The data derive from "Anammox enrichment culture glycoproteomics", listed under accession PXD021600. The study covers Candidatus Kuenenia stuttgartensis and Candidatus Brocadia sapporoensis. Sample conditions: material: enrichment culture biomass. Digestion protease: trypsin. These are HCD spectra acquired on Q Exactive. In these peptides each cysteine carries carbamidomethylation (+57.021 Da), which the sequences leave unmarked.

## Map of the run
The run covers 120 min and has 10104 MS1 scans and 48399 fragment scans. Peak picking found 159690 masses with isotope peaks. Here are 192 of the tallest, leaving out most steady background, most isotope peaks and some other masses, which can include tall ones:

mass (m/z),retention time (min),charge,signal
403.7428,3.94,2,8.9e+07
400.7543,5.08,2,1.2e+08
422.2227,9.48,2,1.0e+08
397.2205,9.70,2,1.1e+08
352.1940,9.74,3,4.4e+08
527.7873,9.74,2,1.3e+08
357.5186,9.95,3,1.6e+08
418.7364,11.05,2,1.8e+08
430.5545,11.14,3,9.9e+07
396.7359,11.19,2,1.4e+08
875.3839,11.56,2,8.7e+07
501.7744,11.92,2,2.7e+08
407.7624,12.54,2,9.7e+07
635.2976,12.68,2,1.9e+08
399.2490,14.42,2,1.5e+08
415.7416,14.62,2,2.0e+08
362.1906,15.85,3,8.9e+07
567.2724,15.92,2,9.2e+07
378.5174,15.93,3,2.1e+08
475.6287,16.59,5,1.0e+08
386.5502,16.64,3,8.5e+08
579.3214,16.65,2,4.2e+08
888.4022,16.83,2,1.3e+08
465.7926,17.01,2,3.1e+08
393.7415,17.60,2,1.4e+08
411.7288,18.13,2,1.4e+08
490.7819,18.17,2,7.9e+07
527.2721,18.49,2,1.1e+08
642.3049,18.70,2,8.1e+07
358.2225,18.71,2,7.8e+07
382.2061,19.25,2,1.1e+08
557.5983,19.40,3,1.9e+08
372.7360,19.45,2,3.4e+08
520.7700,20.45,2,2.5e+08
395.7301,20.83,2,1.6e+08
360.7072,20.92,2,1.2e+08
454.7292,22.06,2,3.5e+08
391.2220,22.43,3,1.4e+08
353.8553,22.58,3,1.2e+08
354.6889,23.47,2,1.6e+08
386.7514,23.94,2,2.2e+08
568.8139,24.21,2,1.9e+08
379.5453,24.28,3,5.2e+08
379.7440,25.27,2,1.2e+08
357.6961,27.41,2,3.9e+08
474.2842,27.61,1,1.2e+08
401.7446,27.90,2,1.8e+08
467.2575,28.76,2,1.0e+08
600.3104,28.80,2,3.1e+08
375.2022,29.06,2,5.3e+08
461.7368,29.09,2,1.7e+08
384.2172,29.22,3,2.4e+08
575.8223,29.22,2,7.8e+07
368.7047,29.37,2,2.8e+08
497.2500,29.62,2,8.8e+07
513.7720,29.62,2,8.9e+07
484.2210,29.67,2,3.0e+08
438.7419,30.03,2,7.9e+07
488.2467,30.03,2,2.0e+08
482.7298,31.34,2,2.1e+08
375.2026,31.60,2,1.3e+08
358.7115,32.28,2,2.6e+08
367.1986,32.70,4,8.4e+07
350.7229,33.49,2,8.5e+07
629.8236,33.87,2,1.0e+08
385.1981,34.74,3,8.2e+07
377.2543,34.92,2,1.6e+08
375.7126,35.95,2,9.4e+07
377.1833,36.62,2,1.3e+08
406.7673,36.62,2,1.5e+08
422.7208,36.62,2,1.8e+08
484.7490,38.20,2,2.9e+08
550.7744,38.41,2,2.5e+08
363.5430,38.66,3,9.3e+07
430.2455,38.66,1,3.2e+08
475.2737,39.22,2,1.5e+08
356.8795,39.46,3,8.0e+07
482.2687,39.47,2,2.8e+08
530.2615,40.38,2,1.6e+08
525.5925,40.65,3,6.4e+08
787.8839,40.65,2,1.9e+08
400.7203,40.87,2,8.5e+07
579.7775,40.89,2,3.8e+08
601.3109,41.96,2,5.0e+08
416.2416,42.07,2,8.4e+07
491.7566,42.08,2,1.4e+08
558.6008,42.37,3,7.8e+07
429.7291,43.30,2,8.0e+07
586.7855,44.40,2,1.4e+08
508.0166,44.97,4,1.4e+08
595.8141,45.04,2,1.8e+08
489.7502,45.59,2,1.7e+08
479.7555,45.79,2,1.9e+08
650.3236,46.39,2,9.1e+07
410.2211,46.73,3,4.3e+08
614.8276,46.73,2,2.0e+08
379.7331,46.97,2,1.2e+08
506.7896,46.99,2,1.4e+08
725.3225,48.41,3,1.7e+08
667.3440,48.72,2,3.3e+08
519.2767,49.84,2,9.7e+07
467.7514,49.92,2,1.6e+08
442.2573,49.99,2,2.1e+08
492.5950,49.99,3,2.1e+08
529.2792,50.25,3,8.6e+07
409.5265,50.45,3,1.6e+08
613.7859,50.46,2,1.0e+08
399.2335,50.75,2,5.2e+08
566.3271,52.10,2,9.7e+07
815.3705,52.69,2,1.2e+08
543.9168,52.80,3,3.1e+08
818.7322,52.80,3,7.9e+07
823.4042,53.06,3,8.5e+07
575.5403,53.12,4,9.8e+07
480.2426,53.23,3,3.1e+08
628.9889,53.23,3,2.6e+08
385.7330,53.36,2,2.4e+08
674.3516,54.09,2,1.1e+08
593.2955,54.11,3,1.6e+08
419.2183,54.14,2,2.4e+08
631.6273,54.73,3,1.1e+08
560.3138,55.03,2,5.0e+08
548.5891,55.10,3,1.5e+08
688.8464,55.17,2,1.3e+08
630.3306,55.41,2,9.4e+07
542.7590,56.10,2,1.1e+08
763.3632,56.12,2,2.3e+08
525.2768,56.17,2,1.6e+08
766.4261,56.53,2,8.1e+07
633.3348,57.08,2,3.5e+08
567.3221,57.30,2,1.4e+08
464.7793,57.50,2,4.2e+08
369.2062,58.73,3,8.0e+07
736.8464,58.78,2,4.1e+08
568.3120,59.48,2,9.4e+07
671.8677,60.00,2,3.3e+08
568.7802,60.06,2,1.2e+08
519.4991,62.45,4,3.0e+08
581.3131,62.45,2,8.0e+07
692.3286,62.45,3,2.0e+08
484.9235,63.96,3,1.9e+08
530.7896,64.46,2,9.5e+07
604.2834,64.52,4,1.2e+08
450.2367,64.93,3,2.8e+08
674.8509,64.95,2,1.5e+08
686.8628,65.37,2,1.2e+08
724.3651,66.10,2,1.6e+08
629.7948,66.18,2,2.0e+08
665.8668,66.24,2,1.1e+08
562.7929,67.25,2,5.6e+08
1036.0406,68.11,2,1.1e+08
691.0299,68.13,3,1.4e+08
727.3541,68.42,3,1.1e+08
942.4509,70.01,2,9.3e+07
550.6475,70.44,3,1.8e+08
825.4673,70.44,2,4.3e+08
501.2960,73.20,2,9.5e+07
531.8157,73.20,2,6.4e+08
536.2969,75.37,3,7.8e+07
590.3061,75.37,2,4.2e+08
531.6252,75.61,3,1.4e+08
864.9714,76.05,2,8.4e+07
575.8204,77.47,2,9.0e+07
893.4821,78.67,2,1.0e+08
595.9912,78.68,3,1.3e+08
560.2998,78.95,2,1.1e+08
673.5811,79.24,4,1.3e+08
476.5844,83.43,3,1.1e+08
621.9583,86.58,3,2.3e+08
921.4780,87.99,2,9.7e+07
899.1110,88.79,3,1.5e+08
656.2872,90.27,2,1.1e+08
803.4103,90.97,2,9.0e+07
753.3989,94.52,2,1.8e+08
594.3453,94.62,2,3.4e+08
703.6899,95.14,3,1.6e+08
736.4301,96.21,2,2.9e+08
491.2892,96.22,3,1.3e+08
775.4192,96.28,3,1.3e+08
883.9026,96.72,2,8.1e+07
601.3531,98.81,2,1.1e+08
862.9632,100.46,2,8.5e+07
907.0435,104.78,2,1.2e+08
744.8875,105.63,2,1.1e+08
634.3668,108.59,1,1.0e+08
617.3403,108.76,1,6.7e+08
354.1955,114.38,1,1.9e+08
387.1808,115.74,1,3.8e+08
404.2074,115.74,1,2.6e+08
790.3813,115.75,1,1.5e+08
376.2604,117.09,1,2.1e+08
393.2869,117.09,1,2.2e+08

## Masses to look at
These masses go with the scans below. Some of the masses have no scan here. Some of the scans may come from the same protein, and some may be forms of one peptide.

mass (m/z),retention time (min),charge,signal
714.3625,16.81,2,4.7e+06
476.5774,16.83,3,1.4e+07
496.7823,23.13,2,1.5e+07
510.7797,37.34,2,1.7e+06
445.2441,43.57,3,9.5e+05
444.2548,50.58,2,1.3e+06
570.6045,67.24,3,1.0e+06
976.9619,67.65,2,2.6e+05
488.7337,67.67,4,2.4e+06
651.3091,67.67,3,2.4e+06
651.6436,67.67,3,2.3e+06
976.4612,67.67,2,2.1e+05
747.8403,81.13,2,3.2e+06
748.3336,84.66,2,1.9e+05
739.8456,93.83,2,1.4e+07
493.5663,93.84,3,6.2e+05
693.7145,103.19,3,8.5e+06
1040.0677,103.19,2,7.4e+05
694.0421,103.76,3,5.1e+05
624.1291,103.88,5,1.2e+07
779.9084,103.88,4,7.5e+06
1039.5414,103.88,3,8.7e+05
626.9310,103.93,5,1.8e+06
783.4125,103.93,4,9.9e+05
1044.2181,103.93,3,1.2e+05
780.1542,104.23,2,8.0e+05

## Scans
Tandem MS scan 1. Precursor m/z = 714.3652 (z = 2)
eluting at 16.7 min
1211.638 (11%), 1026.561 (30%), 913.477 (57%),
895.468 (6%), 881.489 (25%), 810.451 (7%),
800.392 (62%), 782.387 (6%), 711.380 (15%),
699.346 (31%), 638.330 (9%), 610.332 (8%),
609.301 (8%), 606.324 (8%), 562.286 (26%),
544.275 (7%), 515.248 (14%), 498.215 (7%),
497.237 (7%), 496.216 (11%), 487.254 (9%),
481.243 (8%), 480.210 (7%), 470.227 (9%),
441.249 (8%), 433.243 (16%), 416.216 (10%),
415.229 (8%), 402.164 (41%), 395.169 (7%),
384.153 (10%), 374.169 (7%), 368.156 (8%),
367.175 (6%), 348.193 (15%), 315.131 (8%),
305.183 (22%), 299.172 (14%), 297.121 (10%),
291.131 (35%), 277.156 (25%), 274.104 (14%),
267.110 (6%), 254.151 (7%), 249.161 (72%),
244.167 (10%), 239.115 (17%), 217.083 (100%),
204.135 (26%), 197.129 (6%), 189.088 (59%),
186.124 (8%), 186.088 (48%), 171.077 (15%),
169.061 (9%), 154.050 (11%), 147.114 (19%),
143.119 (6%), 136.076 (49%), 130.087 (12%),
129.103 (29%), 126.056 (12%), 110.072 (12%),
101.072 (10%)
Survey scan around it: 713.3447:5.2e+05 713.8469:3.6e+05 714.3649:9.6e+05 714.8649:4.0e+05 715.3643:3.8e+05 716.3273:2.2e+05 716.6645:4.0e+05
Candidate: SEGQIITHEQTGK
Probability correct: 99%
Ions assigned:
101.072,immonium Q
110.072,immonium H
129.103,y1-H2O
130.087,y1-NH3
147.114,y1
186.088,GQ internal
186.124,y2-H2O
189.088,a2
204.135,y2
217.083,b2
239.115,TH internal
267.110,HE internal
274.104,b3
297.121,EGQ-H2O internal
299.172,GQI internal
305.183,y3
315.131,EGQ internal
368.156,THE internal
374.169,a4
384.153,b4-H2O
395.169,HEQ internal
402.164,b4
415.229,y4-H2O
416.216,y4-NH3
433.243,y4
481.243,ITHE internal
487.254,a5
496.216,THEQ internal
497.237,b5-H2O
515.248,b5
544.275,y5-H2O
562.286,y5
606.324,y11(2+)
699.346,y6
782.387,y7-H2O
800.392,y7
895.468,y8-H2O
913.477,y8
1026.561,y9
1211.638,y11

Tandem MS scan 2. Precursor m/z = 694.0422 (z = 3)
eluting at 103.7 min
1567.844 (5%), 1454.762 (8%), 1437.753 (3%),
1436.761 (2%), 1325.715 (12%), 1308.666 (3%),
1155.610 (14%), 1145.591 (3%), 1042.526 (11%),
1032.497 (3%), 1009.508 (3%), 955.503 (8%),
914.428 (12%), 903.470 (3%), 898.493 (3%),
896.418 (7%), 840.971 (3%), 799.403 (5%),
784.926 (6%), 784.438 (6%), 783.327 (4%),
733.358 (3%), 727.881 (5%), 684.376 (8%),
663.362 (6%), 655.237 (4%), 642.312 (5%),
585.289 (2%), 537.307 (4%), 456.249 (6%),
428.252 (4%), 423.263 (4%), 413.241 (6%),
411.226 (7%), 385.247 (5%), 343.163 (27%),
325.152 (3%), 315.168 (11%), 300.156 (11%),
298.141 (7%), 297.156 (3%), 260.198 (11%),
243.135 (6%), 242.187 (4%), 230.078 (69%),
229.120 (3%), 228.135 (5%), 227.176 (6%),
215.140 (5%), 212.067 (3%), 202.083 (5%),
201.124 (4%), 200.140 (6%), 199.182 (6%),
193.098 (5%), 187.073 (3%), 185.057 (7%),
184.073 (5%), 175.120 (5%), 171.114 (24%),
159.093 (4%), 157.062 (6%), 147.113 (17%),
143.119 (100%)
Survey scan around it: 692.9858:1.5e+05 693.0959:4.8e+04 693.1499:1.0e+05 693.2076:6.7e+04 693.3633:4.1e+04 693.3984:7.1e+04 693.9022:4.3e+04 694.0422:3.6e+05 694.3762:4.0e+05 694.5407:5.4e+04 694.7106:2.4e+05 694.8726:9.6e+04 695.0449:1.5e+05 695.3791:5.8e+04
Candidate: AVNN[Deamidated]ILEGILKDDFNYIK
Probability correct: 65%
Other contenders: AVN[Deamidated]NILEGILKDDFNYIK, probability 30%
The peaks do not settle the modification site.
Ions assigned for the leading candidate:
143.119,a2
147.113,y1
171.114,b2
187.073,EG internal
199.182,IL-CO internal
201.124,N[Deamidated]I-CO internal
202.083,NN[Deamidated]-CO internal
215.140,LE-CO internal
227.176,IL internal
229.120,N[Deamidated]I internal
230.078,NN[Deamidated] internal
242.187,y2-H2O
243.135,LE internal
260.198,y2
300.156,LEG internal
343.163,NN[Deamidated]I internal
413.241,ILEG internal
423.263,y3
456.249,NN[Deamidated]IL internal
537.307,y4
663.362,y11(2+)
684.376,y5
727.881,y12(2+)
799.403,y6
840.971,y14(2+)
896.418,y7-H2O
914.428,y7
955.503,y16(2+)
1042.526,y8
1155.610,y9
1325.715,y11
1436.761,y12-H2O
1437.753,y12-H2O 13C
1454.762,y12
1567.844,y13

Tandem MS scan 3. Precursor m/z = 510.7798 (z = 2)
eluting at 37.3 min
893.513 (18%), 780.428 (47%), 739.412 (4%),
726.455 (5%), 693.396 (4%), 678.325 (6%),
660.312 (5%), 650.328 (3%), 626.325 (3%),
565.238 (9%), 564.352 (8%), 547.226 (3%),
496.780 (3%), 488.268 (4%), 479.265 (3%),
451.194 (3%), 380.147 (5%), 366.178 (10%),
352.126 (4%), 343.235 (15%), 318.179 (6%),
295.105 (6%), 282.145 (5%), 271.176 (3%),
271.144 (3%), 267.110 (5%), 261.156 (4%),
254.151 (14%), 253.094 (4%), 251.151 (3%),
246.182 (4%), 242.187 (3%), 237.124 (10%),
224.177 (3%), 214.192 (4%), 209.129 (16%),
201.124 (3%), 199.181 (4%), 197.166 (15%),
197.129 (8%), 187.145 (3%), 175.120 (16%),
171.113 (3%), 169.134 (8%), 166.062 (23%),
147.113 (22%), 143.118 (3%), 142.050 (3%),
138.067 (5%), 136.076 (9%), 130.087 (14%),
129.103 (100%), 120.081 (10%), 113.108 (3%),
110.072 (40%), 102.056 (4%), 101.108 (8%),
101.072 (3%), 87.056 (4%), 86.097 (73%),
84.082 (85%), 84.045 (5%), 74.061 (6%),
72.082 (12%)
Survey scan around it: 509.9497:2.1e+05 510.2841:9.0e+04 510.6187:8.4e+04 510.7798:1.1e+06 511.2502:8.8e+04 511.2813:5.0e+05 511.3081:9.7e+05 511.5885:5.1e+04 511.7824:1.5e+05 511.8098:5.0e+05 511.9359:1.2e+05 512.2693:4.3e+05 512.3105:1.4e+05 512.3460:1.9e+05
Candidate: [Formyl]-HEGVNLPVK
Probability correct: 90%
Ions assigned:
72.082,immonium V
84.045,immonium E-H2O
84.082,immonium K-NH3
86.097,immonium L/I
87.056,immonium N
101.108,immonium K
102.056,immonium E
110.072,immonium H
129.103,y1-H2O
130.087,y1-NH3
138.067,a1
147.113,y1
166.062,b1
246.182,y2
267.110,a2
271.144,GVN internal
295.105,b2
343.235,y3
352.126,b3
451.194,b4
547.226,b5-H2O
565.238,b5
650.328,a6
660.312,b6-H2O
678.325,b6
726.455,y7

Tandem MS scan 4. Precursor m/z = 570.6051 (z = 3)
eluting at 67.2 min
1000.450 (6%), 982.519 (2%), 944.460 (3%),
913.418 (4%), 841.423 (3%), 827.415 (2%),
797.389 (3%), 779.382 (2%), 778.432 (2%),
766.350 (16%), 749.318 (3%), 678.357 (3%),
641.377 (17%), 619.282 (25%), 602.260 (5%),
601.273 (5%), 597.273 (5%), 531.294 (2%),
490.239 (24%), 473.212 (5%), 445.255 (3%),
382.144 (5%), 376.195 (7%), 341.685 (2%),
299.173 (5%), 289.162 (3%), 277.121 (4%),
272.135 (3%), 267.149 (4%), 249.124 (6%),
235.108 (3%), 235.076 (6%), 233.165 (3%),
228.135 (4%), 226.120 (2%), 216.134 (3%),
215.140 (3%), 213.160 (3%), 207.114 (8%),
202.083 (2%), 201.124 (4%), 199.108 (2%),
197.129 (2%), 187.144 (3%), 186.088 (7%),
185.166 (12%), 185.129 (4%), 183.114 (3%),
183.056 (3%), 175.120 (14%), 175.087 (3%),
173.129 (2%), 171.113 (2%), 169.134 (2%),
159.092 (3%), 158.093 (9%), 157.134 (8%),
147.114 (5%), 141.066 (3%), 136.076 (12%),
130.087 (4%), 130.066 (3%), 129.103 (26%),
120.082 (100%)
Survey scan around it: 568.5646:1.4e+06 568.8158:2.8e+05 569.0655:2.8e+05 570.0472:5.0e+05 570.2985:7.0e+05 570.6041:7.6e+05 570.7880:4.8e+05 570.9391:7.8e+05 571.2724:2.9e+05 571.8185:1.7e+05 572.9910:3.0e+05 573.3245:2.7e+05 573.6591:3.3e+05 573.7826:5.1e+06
Candidate: SKSM[Oxidation]FISFFENSNR
Probability correct: 98%
Ions assigned:
120.082,immonium F
158.093,y1-NH3
173.129,IS-CO internal
175.120,y1
183.114,IS-H2O internal
199.108,b2-NH3
201.124,IS internal
202.083,NS internal
207.114,SF-CO internal
216.134,b2
235.076,SM[Oxidation] internal
235.108,SF internal
249.124,FE-CO internal
272.135,y2-NH3
277.121,FE internal
289.162,y2
376.195,y3
382.144,SM[Oxidation]F internal
473.212,y4-NH3
490.239,y4
597.273,b5
601.273,y5-H2O
602.260,y5-NH3
619.282,y5
749.318,y6-NH3
766.350,y6
779.382,b7-H2O
797.389,b7
913.418,y7
944.460,b8
1000.450,y8

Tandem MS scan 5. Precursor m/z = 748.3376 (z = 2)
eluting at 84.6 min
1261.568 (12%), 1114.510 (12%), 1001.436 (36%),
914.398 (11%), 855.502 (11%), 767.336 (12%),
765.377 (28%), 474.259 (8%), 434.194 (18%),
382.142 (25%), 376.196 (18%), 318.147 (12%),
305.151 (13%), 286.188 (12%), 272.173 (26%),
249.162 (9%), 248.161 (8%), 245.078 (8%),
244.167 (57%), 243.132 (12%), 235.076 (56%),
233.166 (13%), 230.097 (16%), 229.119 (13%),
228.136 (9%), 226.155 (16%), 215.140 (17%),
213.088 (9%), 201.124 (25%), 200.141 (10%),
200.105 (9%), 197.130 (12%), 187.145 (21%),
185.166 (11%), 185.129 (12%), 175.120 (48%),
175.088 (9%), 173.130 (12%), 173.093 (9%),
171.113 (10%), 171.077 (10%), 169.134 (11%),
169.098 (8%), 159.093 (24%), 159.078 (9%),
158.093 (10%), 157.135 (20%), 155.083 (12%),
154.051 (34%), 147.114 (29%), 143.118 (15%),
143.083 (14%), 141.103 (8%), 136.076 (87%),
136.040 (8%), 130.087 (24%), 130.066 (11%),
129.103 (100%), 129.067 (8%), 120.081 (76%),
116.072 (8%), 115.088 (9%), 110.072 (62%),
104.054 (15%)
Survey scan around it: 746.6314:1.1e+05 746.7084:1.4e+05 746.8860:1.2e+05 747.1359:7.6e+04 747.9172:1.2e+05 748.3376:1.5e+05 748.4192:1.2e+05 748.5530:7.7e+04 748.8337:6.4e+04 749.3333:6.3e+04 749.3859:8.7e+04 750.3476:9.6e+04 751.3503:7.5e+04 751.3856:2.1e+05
Candidate: SM[Oxidation]FISFFEN[Deamidated]SNR
Probability correct: 85%
Other contenders: SM[Oxidation]FISFFENSN[Deamidated]R, probability 10%
The peaks do not settle the modification site.
Ions assigned for the leading candidate:
104.054,immonium M
120.081,immonium F
158.093,y1-NH3
171.077,b2-CH4SO
175.120,y1
235.076,b2
318.147,b3-CH4SO
376.196,y3
382.142,b3
767.336,y6
914.398,y7
1001.436,y8
1114.510,y9

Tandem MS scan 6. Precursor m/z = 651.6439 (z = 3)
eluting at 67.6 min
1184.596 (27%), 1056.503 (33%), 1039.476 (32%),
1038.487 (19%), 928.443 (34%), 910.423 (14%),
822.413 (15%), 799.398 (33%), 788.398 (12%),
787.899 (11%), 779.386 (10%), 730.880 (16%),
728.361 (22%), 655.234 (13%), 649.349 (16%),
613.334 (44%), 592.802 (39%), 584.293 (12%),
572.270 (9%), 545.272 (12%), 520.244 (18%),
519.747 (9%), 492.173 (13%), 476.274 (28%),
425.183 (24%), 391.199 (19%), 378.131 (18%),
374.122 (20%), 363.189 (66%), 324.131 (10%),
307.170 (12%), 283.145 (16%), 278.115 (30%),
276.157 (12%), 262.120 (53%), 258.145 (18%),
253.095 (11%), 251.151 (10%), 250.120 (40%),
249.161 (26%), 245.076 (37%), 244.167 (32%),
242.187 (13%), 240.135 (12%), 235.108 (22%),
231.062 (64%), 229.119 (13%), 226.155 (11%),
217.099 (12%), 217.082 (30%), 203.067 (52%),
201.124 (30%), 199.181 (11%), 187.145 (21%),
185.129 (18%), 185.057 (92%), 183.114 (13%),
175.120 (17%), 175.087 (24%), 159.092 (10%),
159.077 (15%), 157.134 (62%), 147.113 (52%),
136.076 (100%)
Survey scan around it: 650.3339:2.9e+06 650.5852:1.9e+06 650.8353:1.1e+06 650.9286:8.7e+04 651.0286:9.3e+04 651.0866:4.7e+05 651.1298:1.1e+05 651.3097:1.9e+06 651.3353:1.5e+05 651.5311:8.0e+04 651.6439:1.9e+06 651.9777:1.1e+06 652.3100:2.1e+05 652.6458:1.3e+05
Candidate: DDFNYIKQEADHISEK selected as M+1
Probability correct: 99%
Ions assigned:
136.076,immonium Y
147.113,y1
183.114,IS-H2O internal
201.124,IS internal
203.067,a2
217.082,SE internal
231.062,b2
242.187,IK internal
250.120,NY-CO internal
251.151,HI internal
253.095,DH internal
258.145,y2-H2O
262.120,FN internal
276.157,y2
278.115,NY internal
307.170,y5(2+)
324.131,ADH internal
363.189,y3
378.131,b3
391.199,y7-H2O(2+)
425.183,FNY internal
476.274,y4
492.173,b4
519.747,y9-H2O(2+)
520.244,y9-NH3(2+)
584.293,y10-NH3(2+)
592.802,y10(2+)
613.334,y5
649.349,y11(2+)
655.234,b5
728.361,y6
730.880,y12(2+)
779.386,y13-NH3(2+)
787.899,y13(2+)
788.398,y13(2+) 13C
799.398,y7
910.423,y8-H2O
928.443,y8
1038.487,y9-H2O
1039.476,y9-NH3
1056.503,y9
1184.596,y10

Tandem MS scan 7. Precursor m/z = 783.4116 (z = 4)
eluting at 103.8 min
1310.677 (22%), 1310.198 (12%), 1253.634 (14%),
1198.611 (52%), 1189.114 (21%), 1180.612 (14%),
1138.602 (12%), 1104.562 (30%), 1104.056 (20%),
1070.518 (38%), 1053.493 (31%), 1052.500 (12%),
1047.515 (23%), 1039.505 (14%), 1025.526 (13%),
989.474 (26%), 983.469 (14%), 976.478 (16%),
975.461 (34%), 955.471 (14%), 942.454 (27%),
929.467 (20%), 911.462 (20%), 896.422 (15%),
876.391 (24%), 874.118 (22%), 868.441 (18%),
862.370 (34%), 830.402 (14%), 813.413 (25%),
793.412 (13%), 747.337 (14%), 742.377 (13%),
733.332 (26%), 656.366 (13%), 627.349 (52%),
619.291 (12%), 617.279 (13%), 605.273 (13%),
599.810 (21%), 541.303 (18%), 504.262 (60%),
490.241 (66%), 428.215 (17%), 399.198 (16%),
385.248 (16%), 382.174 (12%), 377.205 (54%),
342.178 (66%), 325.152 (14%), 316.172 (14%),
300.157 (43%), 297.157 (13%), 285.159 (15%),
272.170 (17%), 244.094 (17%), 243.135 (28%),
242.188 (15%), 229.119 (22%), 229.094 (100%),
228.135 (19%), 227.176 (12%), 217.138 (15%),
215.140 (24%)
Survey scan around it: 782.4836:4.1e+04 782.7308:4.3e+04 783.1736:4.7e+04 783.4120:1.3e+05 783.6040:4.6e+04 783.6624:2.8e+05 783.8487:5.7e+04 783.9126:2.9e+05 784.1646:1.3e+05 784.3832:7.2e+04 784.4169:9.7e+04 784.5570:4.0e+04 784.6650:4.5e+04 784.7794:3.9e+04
Candidate: AVNNILEGILKDDFNYIKQEADHISE[Methyl]K
Probability correct: 85%
Other contenders: anything else, probability 15%
Ions assigned:
285.159,b3
300.157,LEG internal
342.178,NNI internal
377.205,y3
382.174,b4-NH3
399.198,b4
599.810,y10(2+)
627.349,y5
742.377,y6
813.413,y7
868.441,y14(2+)
942.454,y8
983.469,y16(2+)
1047.515,y17(2+)
1052.500,y9-H2O
1053.493,y9-NH3
1070.518,y9
1104.056,y18(2+)
1104.562,y18(2+) 13C
1180.612,y10-H2O
1189.114,y20(2+)
1198.611,y10
1253.634,y21(2+)

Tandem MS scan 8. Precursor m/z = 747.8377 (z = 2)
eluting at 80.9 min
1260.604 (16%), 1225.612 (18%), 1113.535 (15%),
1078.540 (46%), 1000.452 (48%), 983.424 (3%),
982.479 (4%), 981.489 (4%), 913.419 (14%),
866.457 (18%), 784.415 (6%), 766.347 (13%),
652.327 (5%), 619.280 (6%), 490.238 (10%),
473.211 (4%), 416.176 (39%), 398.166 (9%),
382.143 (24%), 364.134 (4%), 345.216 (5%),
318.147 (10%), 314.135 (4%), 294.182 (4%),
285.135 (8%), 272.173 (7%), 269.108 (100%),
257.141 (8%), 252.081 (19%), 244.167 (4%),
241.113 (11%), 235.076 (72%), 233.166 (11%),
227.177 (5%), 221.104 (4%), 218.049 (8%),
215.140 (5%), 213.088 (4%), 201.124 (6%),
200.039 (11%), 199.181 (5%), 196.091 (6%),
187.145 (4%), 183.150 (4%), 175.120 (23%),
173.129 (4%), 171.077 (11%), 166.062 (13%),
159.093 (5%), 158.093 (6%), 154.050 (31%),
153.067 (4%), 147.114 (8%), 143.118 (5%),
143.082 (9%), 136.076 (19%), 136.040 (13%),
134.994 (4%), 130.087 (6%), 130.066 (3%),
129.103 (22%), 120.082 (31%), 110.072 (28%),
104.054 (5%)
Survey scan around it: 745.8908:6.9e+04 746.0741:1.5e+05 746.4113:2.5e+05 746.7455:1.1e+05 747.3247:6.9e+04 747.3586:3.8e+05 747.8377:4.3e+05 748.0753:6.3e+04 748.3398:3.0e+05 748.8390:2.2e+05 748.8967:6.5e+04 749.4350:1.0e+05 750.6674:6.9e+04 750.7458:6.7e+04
Compared with scan 5, the neutral mass is about 1.00 Da lighter. The peaks in common include that scan's b2, b3 and y1. Shifted by that mass: that scan's y6 to 766.347, y7 to 913.419, y8 to 1000.452, y9 to 1113.535.
Candidate: SM[Oxidation]FISFFENSNR
Probability correct: 99%
Ions assigned:
104.054,immonium M
120.082,immonium F
158.093,y1-NH3
171.077,b2-CH4SO
175.120,y1
235.076,b2
318.147,b3-CH4SO
364.134,b3-H2O
382.143,b3
473.211,y4-NH3
490.238,y4
619.280,y5
766.347,y6
913.419,y7
983.424,y8-NH3
1000.452,y8
1113.535,y9
1260.604,y10
Looks chimeric with: MHFPDTLMAQFR, charge 2, m/z 747.36; its peaks: b2 269.108, b3 416.176, y5 652.327, y7 866.457, y8 981.489, y9 1078.540, y10 1225.612

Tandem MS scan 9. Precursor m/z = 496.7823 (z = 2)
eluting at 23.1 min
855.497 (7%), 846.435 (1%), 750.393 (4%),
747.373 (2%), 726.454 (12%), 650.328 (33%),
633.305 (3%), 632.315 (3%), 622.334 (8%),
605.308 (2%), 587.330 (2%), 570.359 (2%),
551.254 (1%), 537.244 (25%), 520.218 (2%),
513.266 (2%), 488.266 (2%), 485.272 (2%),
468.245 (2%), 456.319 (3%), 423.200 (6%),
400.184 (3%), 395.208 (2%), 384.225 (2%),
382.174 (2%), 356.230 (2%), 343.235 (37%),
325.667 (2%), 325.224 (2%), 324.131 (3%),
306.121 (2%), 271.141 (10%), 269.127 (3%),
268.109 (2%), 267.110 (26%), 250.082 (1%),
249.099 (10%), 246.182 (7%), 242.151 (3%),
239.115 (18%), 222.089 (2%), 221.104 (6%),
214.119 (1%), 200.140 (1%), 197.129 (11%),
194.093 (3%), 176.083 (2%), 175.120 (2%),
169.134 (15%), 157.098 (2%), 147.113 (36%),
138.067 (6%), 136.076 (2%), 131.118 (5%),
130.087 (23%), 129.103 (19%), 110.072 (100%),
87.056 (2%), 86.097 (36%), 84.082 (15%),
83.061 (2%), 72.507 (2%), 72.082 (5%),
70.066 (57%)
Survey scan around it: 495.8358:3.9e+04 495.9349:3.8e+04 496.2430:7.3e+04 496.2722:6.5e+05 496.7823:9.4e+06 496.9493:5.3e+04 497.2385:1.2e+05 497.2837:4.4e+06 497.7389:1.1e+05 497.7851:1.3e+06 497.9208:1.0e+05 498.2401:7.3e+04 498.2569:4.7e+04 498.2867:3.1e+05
Relative to scan 3, the neutral mass is about 28.00 Da lighter. Recurring here: that scan's y1, y2, y3 and y7. Moved by the same mass: scan 3's b2 to 267.110, b3 to 324.131, b4 to 423.200, b5 to 537.244, b6 to 650.328.
Candidate: HEGVNLPVK
Probability correct: 99%
Ions assigned:
70.066,immonium P
72.082,immonium V
84.082,immonium K-NH3
86.097,immonium L/I
87.056,immonium N
110.072,immonium H
129.103,y1-H2O
130.087,y1-NH3
147.113,y1
157.098,GV internal
169.134,PV-CO internal
197.129,PV internal
214.119,VN internal
239.115,a2
246.182,y2
249.099,b2-H2O
267.110,b2
269.127,b5(2+)
271.141,GVN internal
306.121,b3-H2O
324.131,b3
325.224,y3-H2O
325.667,b6(2+)
343.235,y3
384.225,GVNL internal
395.208,a4
400.184,EGVN internal
423.200,b4
456.319,y4
488.266,precursor-NH3(2+)
520.218,b5-NH3
537.244,b5
570.359,y5
622.334,a6
632.315,b6-H2O
633.305,b6-NH3
650.328,b6
726.454,y7
855.497,y8

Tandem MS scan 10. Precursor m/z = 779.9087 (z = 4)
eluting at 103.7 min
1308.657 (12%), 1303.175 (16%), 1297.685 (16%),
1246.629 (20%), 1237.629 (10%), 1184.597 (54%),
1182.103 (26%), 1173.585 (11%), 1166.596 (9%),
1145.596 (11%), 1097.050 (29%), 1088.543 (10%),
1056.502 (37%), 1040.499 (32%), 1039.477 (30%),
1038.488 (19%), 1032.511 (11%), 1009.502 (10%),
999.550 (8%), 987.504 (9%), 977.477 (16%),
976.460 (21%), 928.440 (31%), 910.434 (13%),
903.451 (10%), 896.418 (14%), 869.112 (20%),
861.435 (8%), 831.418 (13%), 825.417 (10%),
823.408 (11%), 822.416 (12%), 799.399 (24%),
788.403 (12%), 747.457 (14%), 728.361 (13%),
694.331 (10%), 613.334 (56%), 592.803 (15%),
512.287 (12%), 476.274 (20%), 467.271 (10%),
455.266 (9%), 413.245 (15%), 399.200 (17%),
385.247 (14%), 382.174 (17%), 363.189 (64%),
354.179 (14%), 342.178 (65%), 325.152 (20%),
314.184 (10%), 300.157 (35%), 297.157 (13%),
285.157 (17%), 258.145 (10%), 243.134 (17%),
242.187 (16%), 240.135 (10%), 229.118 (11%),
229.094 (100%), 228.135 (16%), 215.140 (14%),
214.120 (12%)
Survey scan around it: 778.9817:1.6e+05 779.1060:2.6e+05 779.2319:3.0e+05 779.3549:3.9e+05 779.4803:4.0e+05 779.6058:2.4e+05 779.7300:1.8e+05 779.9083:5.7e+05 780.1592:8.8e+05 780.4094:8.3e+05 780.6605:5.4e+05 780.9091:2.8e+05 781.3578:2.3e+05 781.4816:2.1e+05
Against scan 7, this peptide measures about 14.01 Da lighter. Shared peaks include that scan's b3 and b4. Shifted by that mass: that scan's y3 to 363.189, y5 to 613.334, y6 to 728.361, y7 to 799.399, y8 to 928.440.
Candidate: AVNNILEGILKDDFNYIKQEADHISEK
Probability correct: 99%
Ions assigned:
214.120,VN internal
215.140,LE-CO internal
228.135,NI internal
229.094,NN internal
242.187,LK internal
243.134,LE internal
258.145,y2-H2O
285.157,b3
300.157,LEG internal
342.178,NNI internal
363.189,y3
382.174,b4-NH3
399.200,b4
413.245,ILEG internal
455.266,NNIL internal
476.274,y4
512.287,b5
592.803,y10(2+)
613.334,y5
728.361,y6
788.403,y20(3+)
799.399,y7
831.418,y21(3+)
861.435,y14(2+)
869.112,y22(3+)
910.434,y8-H2O
928.440,y8
976.460,y16(2+)
1038.488,y9-H2O
1039.477,y9-NH3
1040.499,y17(2+)
1056.502,y9
1088.543,y18-NH3(2+)
1097.050,y18(2+)
1166.596,y10-H2O
1173.585,y20-NH3(2+)
1182.103,y20(2+)
1184.597,y10
1237.629,y21-H2O(2+)
1246.629,y21(2+)
1297.685,y11
1303.175,y22(2+)

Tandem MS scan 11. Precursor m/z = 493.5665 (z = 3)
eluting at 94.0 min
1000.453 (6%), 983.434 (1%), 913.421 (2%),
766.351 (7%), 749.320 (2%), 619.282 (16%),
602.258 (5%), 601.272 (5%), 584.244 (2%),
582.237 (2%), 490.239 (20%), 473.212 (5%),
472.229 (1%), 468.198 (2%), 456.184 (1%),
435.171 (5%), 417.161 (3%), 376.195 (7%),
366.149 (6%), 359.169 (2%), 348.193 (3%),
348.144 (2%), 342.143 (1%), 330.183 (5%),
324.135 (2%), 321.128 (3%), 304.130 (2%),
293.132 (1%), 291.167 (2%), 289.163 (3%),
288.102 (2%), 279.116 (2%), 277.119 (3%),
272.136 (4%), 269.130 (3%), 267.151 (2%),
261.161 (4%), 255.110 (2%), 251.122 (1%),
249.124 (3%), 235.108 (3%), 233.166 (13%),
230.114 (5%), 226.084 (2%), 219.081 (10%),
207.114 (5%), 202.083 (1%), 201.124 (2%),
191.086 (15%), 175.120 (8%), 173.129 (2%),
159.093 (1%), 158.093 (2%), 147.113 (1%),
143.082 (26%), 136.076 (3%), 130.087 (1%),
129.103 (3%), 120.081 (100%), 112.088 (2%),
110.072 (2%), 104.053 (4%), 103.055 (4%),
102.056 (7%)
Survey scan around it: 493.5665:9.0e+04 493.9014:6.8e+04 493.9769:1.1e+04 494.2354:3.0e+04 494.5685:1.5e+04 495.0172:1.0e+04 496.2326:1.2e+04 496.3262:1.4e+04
Compared with scan 8, the neutral mass is about 15.98 Da lighter. Recurring here: scan 8's y1, y4, y5, y6, y7 and y8.
Candidate: SMFISFFENSNR
Probability correct: 99%
Ions assigned:
102.056,immonium E
104.053,immonium M
112.088,immonium R-NH3
120.081,immonium F
158.093,y1-NH3
173.129,IS-CO internal
175.120,y1
191.086,a2
201.124,IS internal
202.083,NS internal
207.114,SF-CO internal
219.081,b2
233.166,FI-CO internal
235.108,SF internal
249.124,FE-CO internal
251.122,MF-CO internal
261.161,FI internal
272.136,y2-NH3
277.119,FE internal
279.116,MF internal
289.163,y2
330.183,FIS-H2O internal
348.193,FIS internal
359.169,y3-NH3
366.149,b3
376.195,y3
472.229,y4-H2O
473.212,y4-NH3
490.239,y4
601.272,y5-H2O
602.258,y5-NH3
619.282,y5
749.320,y6-NH3
766.351,y6
913.421,y7
983.434,y8-NH3
1000.453,y8

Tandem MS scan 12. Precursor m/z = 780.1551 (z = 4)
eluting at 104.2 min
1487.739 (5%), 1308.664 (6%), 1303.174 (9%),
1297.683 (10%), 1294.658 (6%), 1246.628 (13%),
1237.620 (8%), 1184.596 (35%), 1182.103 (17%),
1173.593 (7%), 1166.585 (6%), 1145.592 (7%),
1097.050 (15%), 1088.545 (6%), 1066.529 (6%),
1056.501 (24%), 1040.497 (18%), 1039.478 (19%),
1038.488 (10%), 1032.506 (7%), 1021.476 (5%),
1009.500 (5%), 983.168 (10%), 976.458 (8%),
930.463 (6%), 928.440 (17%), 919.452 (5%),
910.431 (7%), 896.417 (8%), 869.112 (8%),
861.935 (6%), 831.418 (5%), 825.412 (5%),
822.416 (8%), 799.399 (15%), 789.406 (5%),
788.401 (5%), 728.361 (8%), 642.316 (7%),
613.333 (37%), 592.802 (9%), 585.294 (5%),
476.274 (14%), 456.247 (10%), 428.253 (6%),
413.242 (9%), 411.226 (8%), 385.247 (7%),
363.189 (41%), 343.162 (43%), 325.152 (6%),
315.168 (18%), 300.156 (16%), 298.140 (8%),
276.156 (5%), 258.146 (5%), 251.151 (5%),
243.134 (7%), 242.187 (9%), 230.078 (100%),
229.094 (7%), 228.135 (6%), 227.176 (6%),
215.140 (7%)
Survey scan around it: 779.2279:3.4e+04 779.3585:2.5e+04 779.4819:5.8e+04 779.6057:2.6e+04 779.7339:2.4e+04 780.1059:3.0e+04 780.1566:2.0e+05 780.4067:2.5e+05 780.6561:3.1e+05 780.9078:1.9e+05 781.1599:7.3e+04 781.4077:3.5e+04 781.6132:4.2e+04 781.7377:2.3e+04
Candidate: AVNNILEGILKDDFNYIKQEADHISEK selected as M+1
Probability correct: 45%
Other contenders: AVNN[Deamidated]ILEGILKDDFNYIKQEADHISEK, probability 20%; AVN[Deamidated]NILEGILKDDFNYIKQEADHISEK, probability 20%
Ions assigned for the leading candidate:
215.140,LE-CO internal
227.176,IL internal
228.135,NI internal
229.094,NN internal
242.187,LK internal
243.134,LE internal
251.151,HI internal
258.146,y2-H2O
276.156,y2
300.156,LEG internal
363.189,y3
413.242,ILEG internal
476.274,y4
592.802,y10(2+)
613.333,y5
728.361,y6
788.401,y20(3+)
799.399,y7
831.418,y21(3+)
869.112,y22(3+)
910.431,y8-H2O
928.440,y8
976.458,y16(2+)
1038.488,y9-H2O
1039.478,y9-NH3
1056.501,y9
1088.545,y18-NH3(2+)
1097.050,y18(2+)
1166.585,y10-H2O
1173.593,y20-NH3(2+)
1182.103,y20(2+)
1184.596,y10
1237.620,y21-H2O(2+)
1246.628,y21(2+)
1294.658,y22-NH3(2+)
1297.683,y11
1303.174,y22(2+)

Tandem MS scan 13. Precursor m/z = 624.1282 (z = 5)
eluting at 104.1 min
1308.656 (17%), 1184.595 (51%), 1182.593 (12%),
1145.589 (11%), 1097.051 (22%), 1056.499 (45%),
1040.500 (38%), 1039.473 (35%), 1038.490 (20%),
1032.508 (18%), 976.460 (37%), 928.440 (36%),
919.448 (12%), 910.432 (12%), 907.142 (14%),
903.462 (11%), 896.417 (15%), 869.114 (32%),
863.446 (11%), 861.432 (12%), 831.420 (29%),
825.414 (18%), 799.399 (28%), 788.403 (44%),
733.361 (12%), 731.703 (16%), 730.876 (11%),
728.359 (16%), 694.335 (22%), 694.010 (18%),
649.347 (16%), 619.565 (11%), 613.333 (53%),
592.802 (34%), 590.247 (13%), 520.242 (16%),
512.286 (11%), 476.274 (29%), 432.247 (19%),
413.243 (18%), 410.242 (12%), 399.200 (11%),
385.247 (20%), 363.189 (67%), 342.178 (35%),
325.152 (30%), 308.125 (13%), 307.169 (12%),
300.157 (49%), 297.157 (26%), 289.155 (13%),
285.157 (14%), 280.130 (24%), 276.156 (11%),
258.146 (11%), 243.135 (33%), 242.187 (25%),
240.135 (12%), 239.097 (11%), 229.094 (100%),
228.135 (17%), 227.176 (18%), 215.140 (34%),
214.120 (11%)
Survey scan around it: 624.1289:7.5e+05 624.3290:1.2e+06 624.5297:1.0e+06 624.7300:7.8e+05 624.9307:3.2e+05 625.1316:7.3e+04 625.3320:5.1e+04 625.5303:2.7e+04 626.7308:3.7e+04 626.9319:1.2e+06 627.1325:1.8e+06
Same neutral mass as scan 10, in a different charge state and at about the same time. Shared peaks include that scan's y10(2+), y14(2+), y16(2+), y17(2+), y18(2+), y20(3+), y21(3+) and y22(3+).
Candidate: AVNNILEGILKDDFNYIKQEADHISEK
Probability correct: 99%
Ions assigned:
214.120,VN internal
215.140,LE-CO internal
227.176,IL internal
228.135,NI internal
229.094,NN internal
242.187,LK internal
243.135,LE internal
258.146,y2-H2O
276.156,y2
285.157,b3
300.157,LEG internal
307.169,y5(2+)
342.178,NNI internal
363.189,y3
399.200,b4
413.243,ILEG internal
476.274,y4
512.286,b5
520.242,y9-NH3(2+)
592.802,y10(2+)
613.333,y5
649.347,y11(2+)
694.010,y17(3+)
728.359,y6
730.876,y12(2+)
731.703,y18(3+)
788.403,y20(3+)
799.399,y7
831.420,y21(3+)
861.432,y14(2+)
869.114,y22(3+)
910.432,y8-H2O
928.440,y8
976.460,y16(2+)
1038.490,y9-H2O
1039.473,y9-NH3
1040.500,y17(2+)
1056.499,y9
1097.051,y18(2+)
1184.595,y10

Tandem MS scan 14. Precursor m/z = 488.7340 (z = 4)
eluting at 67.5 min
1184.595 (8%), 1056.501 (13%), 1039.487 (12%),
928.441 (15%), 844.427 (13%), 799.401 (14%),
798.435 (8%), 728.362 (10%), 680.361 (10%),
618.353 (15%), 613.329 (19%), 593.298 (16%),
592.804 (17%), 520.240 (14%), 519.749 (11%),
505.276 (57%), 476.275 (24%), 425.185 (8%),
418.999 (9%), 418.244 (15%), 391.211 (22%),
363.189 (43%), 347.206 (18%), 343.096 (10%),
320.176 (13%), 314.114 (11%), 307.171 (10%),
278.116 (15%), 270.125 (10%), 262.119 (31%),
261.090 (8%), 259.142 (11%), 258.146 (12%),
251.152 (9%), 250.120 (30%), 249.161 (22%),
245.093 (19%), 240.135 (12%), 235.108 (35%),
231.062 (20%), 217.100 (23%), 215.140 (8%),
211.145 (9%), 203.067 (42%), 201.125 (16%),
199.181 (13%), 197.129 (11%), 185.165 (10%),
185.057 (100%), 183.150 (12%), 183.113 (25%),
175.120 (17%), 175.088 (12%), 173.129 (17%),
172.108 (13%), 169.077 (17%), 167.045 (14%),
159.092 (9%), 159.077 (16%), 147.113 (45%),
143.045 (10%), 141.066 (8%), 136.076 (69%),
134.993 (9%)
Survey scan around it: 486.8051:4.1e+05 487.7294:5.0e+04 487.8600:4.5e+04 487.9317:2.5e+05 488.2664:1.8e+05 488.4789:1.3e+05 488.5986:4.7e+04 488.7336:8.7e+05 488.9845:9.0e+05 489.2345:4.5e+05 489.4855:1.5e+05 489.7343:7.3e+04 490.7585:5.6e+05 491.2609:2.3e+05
Against scan 13, the neutral mass is about 1164.70 Da lighter. The peaks in common include that scan's y5, y5(2+), y6, y7, y8, y9, y10 and y10(2+).
Candidate: DDFNYIKQEADHISEK
Probability correct: 99%
Ions assigned:
136.076,immonium Y
147.113,y1
203.067,a2
231.062,b2
258.146,y2-H2O
307.171,y5(2+)
363.189,y3
425.185,FNY internal
476.275,y4
519.749,y9-H2O(2+)
520.240,y9-NH3(2+)
592.804,y10(2+)
613.329,y5
728.362,y6
799.401,y7
928.441,y8
1056.501,y9
1184.595,y10

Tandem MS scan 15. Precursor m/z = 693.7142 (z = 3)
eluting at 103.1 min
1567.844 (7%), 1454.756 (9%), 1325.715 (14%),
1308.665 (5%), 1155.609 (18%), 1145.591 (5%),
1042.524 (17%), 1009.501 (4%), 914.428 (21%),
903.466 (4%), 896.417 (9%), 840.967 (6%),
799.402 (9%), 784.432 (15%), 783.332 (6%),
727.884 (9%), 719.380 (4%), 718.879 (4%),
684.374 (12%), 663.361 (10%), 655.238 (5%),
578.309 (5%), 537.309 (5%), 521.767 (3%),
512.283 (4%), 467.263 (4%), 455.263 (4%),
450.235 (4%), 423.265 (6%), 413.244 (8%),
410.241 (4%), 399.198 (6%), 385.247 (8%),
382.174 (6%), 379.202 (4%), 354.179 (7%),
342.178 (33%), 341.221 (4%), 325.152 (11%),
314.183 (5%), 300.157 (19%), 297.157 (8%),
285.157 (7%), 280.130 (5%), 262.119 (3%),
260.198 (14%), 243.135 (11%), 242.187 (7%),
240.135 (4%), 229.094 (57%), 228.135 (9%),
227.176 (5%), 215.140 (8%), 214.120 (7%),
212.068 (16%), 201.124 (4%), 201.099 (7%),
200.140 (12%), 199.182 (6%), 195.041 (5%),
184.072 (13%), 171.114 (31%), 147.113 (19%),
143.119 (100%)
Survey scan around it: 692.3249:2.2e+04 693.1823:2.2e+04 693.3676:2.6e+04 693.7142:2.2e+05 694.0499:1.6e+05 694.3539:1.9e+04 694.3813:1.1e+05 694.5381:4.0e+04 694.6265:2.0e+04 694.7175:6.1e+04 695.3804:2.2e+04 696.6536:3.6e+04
Relative to scan 13, this peptide measures about 1037.48 Da lighter. Recurring here: that scan's b3, b4 and b5. Moved by the same mass, divided by the ion's charge: scan 13's y10 to 147.113 (y1 here), y17(2+) to 521.767 (y8(2+) here), y18(2+) to 578.309 (y9(2+) here).
Candidate: AVNNILEGILKDDFNYIK
Probability correct: 99%
Ions assigned:
143.119,a2
147.113,y1
171.114,b2
199.182,IL-CO internal
200.140,NI-CO internal
201.099,NN-CO internal
214.120,VN internal
215.140,LE-CO internal
227.176,IL internal
228.135,NI internal
229.094,NN internal
242.187,y2-H2O
243.135,LE internal
260.198,y2
262.119,FN internal
285.157,b3
300.157,LEG internal
341.221,NIL internal
342.178,NNI internal
382.174,b4-NH3
399.198,b4
413.244,ILEG internal
423.265,y3
455.263,NNIL internal
512.283,b5
521.767,y8(2+)
537.309,y4
578.309,y9(2+)
663.361,y11(2+)
684.374,y5
718.879,y12-H2O(2+)
719.380,y12-H2O(2+) 13C
727.884,y12(2+)
784.432,y13(2+)
799.402,y6
840.967,y14(2+)
896.417,y7-H2O
914.428,y7
1042.524,y8
1155.609,y9
1325.715,y11
1454.756,y12
1567.844,y13

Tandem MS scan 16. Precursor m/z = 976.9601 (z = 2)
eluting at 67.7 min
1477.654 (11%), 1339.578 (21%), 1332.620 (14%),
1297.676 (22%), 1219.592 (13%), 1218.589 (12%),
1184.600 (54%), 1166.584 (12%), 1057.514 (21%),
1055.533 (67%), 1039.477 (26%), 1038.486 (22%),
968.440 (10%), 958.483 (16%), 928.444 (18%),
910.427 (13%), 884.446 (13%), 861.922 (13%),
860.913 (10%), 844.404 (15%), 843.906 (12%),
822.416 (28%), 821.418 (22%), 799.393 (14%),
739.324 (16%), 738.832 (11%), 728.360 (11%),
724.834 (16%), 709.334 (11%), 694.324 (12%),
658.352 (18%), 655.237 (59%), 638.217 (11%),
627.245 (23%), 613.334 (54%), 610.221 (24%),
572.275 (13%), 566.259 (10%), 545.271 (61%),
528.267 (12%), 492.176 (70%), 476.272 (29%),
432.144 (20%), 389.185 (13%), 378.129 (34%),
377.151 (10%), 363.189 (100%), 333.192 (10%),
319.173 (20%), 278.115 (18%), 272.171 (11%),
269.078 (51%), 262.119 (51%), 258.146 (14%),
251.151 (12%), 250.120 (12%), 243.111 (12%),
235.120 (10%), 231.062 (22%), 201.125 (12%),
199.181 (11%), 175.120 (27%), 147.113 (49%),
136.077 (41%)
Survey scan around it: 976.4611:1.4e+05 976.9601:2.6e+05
Candidate: DDFNYIKQEADHISEK selected as M+1
Probability correct: 99%
Ions assigned:
136.077,immonium Y
147.113,y1
201.125,IS internal
231.062,b2
250.120,NY-CO internal
251.151,HI internal
258.146,y2-H2O
262.119,FN internal
278.115,NY internal
363.189,y3
378.129,b3
476.272,y4
492.176,b4
613.334,y5
627.245,a5
638.217,b5-NH3
655.237,b5
728.360,y6
738.832,b12(2+)
799.393,y7
910.427,y8-H2O
928.444,y8
1038.486,y9-H2O
1039.477,y9-NH3
1166.584,y10-H2O
1184.600,y10
1297.676,y11
1339.578,b11

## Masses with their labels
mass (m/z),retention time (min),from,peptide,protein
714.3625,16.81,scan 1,SEGQIITHEQTGK,Cytochrome c (Q1Q4Z1)
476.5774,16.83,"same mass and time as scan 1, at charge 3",SEGQIITHEQTGK,Cytochrome c (Q1Q4Z1)
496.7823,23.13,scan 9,HEGVNLPVK,Cytochrome c (Q1Q4Z1)
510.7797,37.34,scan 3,[Formyl]-HEGVNLPVK,Cytochrome c (Q1Q4Z1)
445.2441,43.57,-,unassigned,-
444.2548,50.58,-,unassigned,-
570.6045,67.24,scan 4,SKSM[Oxidation]FISFFENSNR,Cytochrome c (Q1Q4Z1)
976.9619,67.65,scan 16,DDFNYIKQEADHISEK selected as M+1,Cytochrome c (Q1Q4Z1)
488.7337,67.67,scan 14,DDFNYIKQEADHISEK,Cytochrome c (Q1Q4Z1)
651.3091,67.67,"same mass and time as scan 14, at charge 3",DDFNYIKQEADHISEK,Cytochrome c (Q1Q4Z1)
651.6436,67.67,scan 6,DDFNYIKQEADHISEK selected as M+1,Cytochrome c (Q1Q4Z1)
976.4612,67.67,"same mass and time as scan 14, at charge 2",DDFNYIKQEADHISEK,Cytochrome c (Q1Q4Z1)
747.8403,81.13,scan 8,SM[Oxidation]FISFFENSNR,Cytochrome c (Q1Q4Z1)
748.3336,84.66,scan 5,SM[Oxidation]FISFFEN[Deamidated]SNR (site uncertain),Cytochrome c (Q1Q4Z1)
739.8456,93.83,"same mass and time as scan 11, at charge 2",SMFISFFENSNR,Cytochrome c (Q1Q4Z1)
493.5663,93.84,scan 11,SMFISFFENSNR,Cytochrome c (Q1Q4Z1)
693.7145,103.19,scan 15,AVNNILEGILKDDFNYIK,Cytochrome c (Q1Q4Z1)
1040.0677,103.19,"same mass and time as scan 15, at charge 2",AVNNILEGILKDDFNYIK,Cytochrome c (Q1Q4Z1)
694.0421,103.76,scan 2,AVNN[Deamidated]ILEGILKDDFNYIK (site uncertain),Cytochrome c (Q1Q4Z1)
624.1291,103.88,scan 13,AVNNILEGILKDDFNYIKQEADHISEK,Cytochrome c (Q1Q4Z1)
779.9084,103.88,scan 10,AVNNILEGILKDDFNYIKQEADHISEK,Cytochrome c (Q1Q4Z1)
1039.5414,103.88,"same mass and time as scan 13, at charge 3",AVNNILEGILKDDFNYIKQEADHISEK,Cytochrome c (Q1Q4Z1)
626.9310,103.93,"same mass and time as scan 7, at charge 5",AVNNILEGILKDDFNYIKQEADHISE[Methyl]K,Cytochrome c (Q1Q4Z1)
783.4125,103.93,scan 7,AVNNILEGILKDDFNYIKQEADHISE[Methyl]K,Cytochrome c (Q1Q4Z1)
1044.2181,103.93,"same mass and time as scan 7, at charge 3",AVNNILEGILKDDFNYIKQEADHISE[Methyl]K,Cytochrome c (Q1Q4Z1)
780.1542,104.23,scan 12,AVNNILEGILKDDFNYIKQEADHISEK selected as M+1 (modification uncertain),Cytochrome c (Q1Q4Z1)

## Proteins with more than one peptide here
- Scans 1, 2, 3, 4, 5, 6, 7, 8, 9, 10, 11, 12, 13, 14, 15 and 16: 7 peptides of Cytochrome c (kuste4313, Q1Q4Z1, Kuenenia stuttgartiensis). These scans cover residues 47-68 and 77-117 of its 181 residues.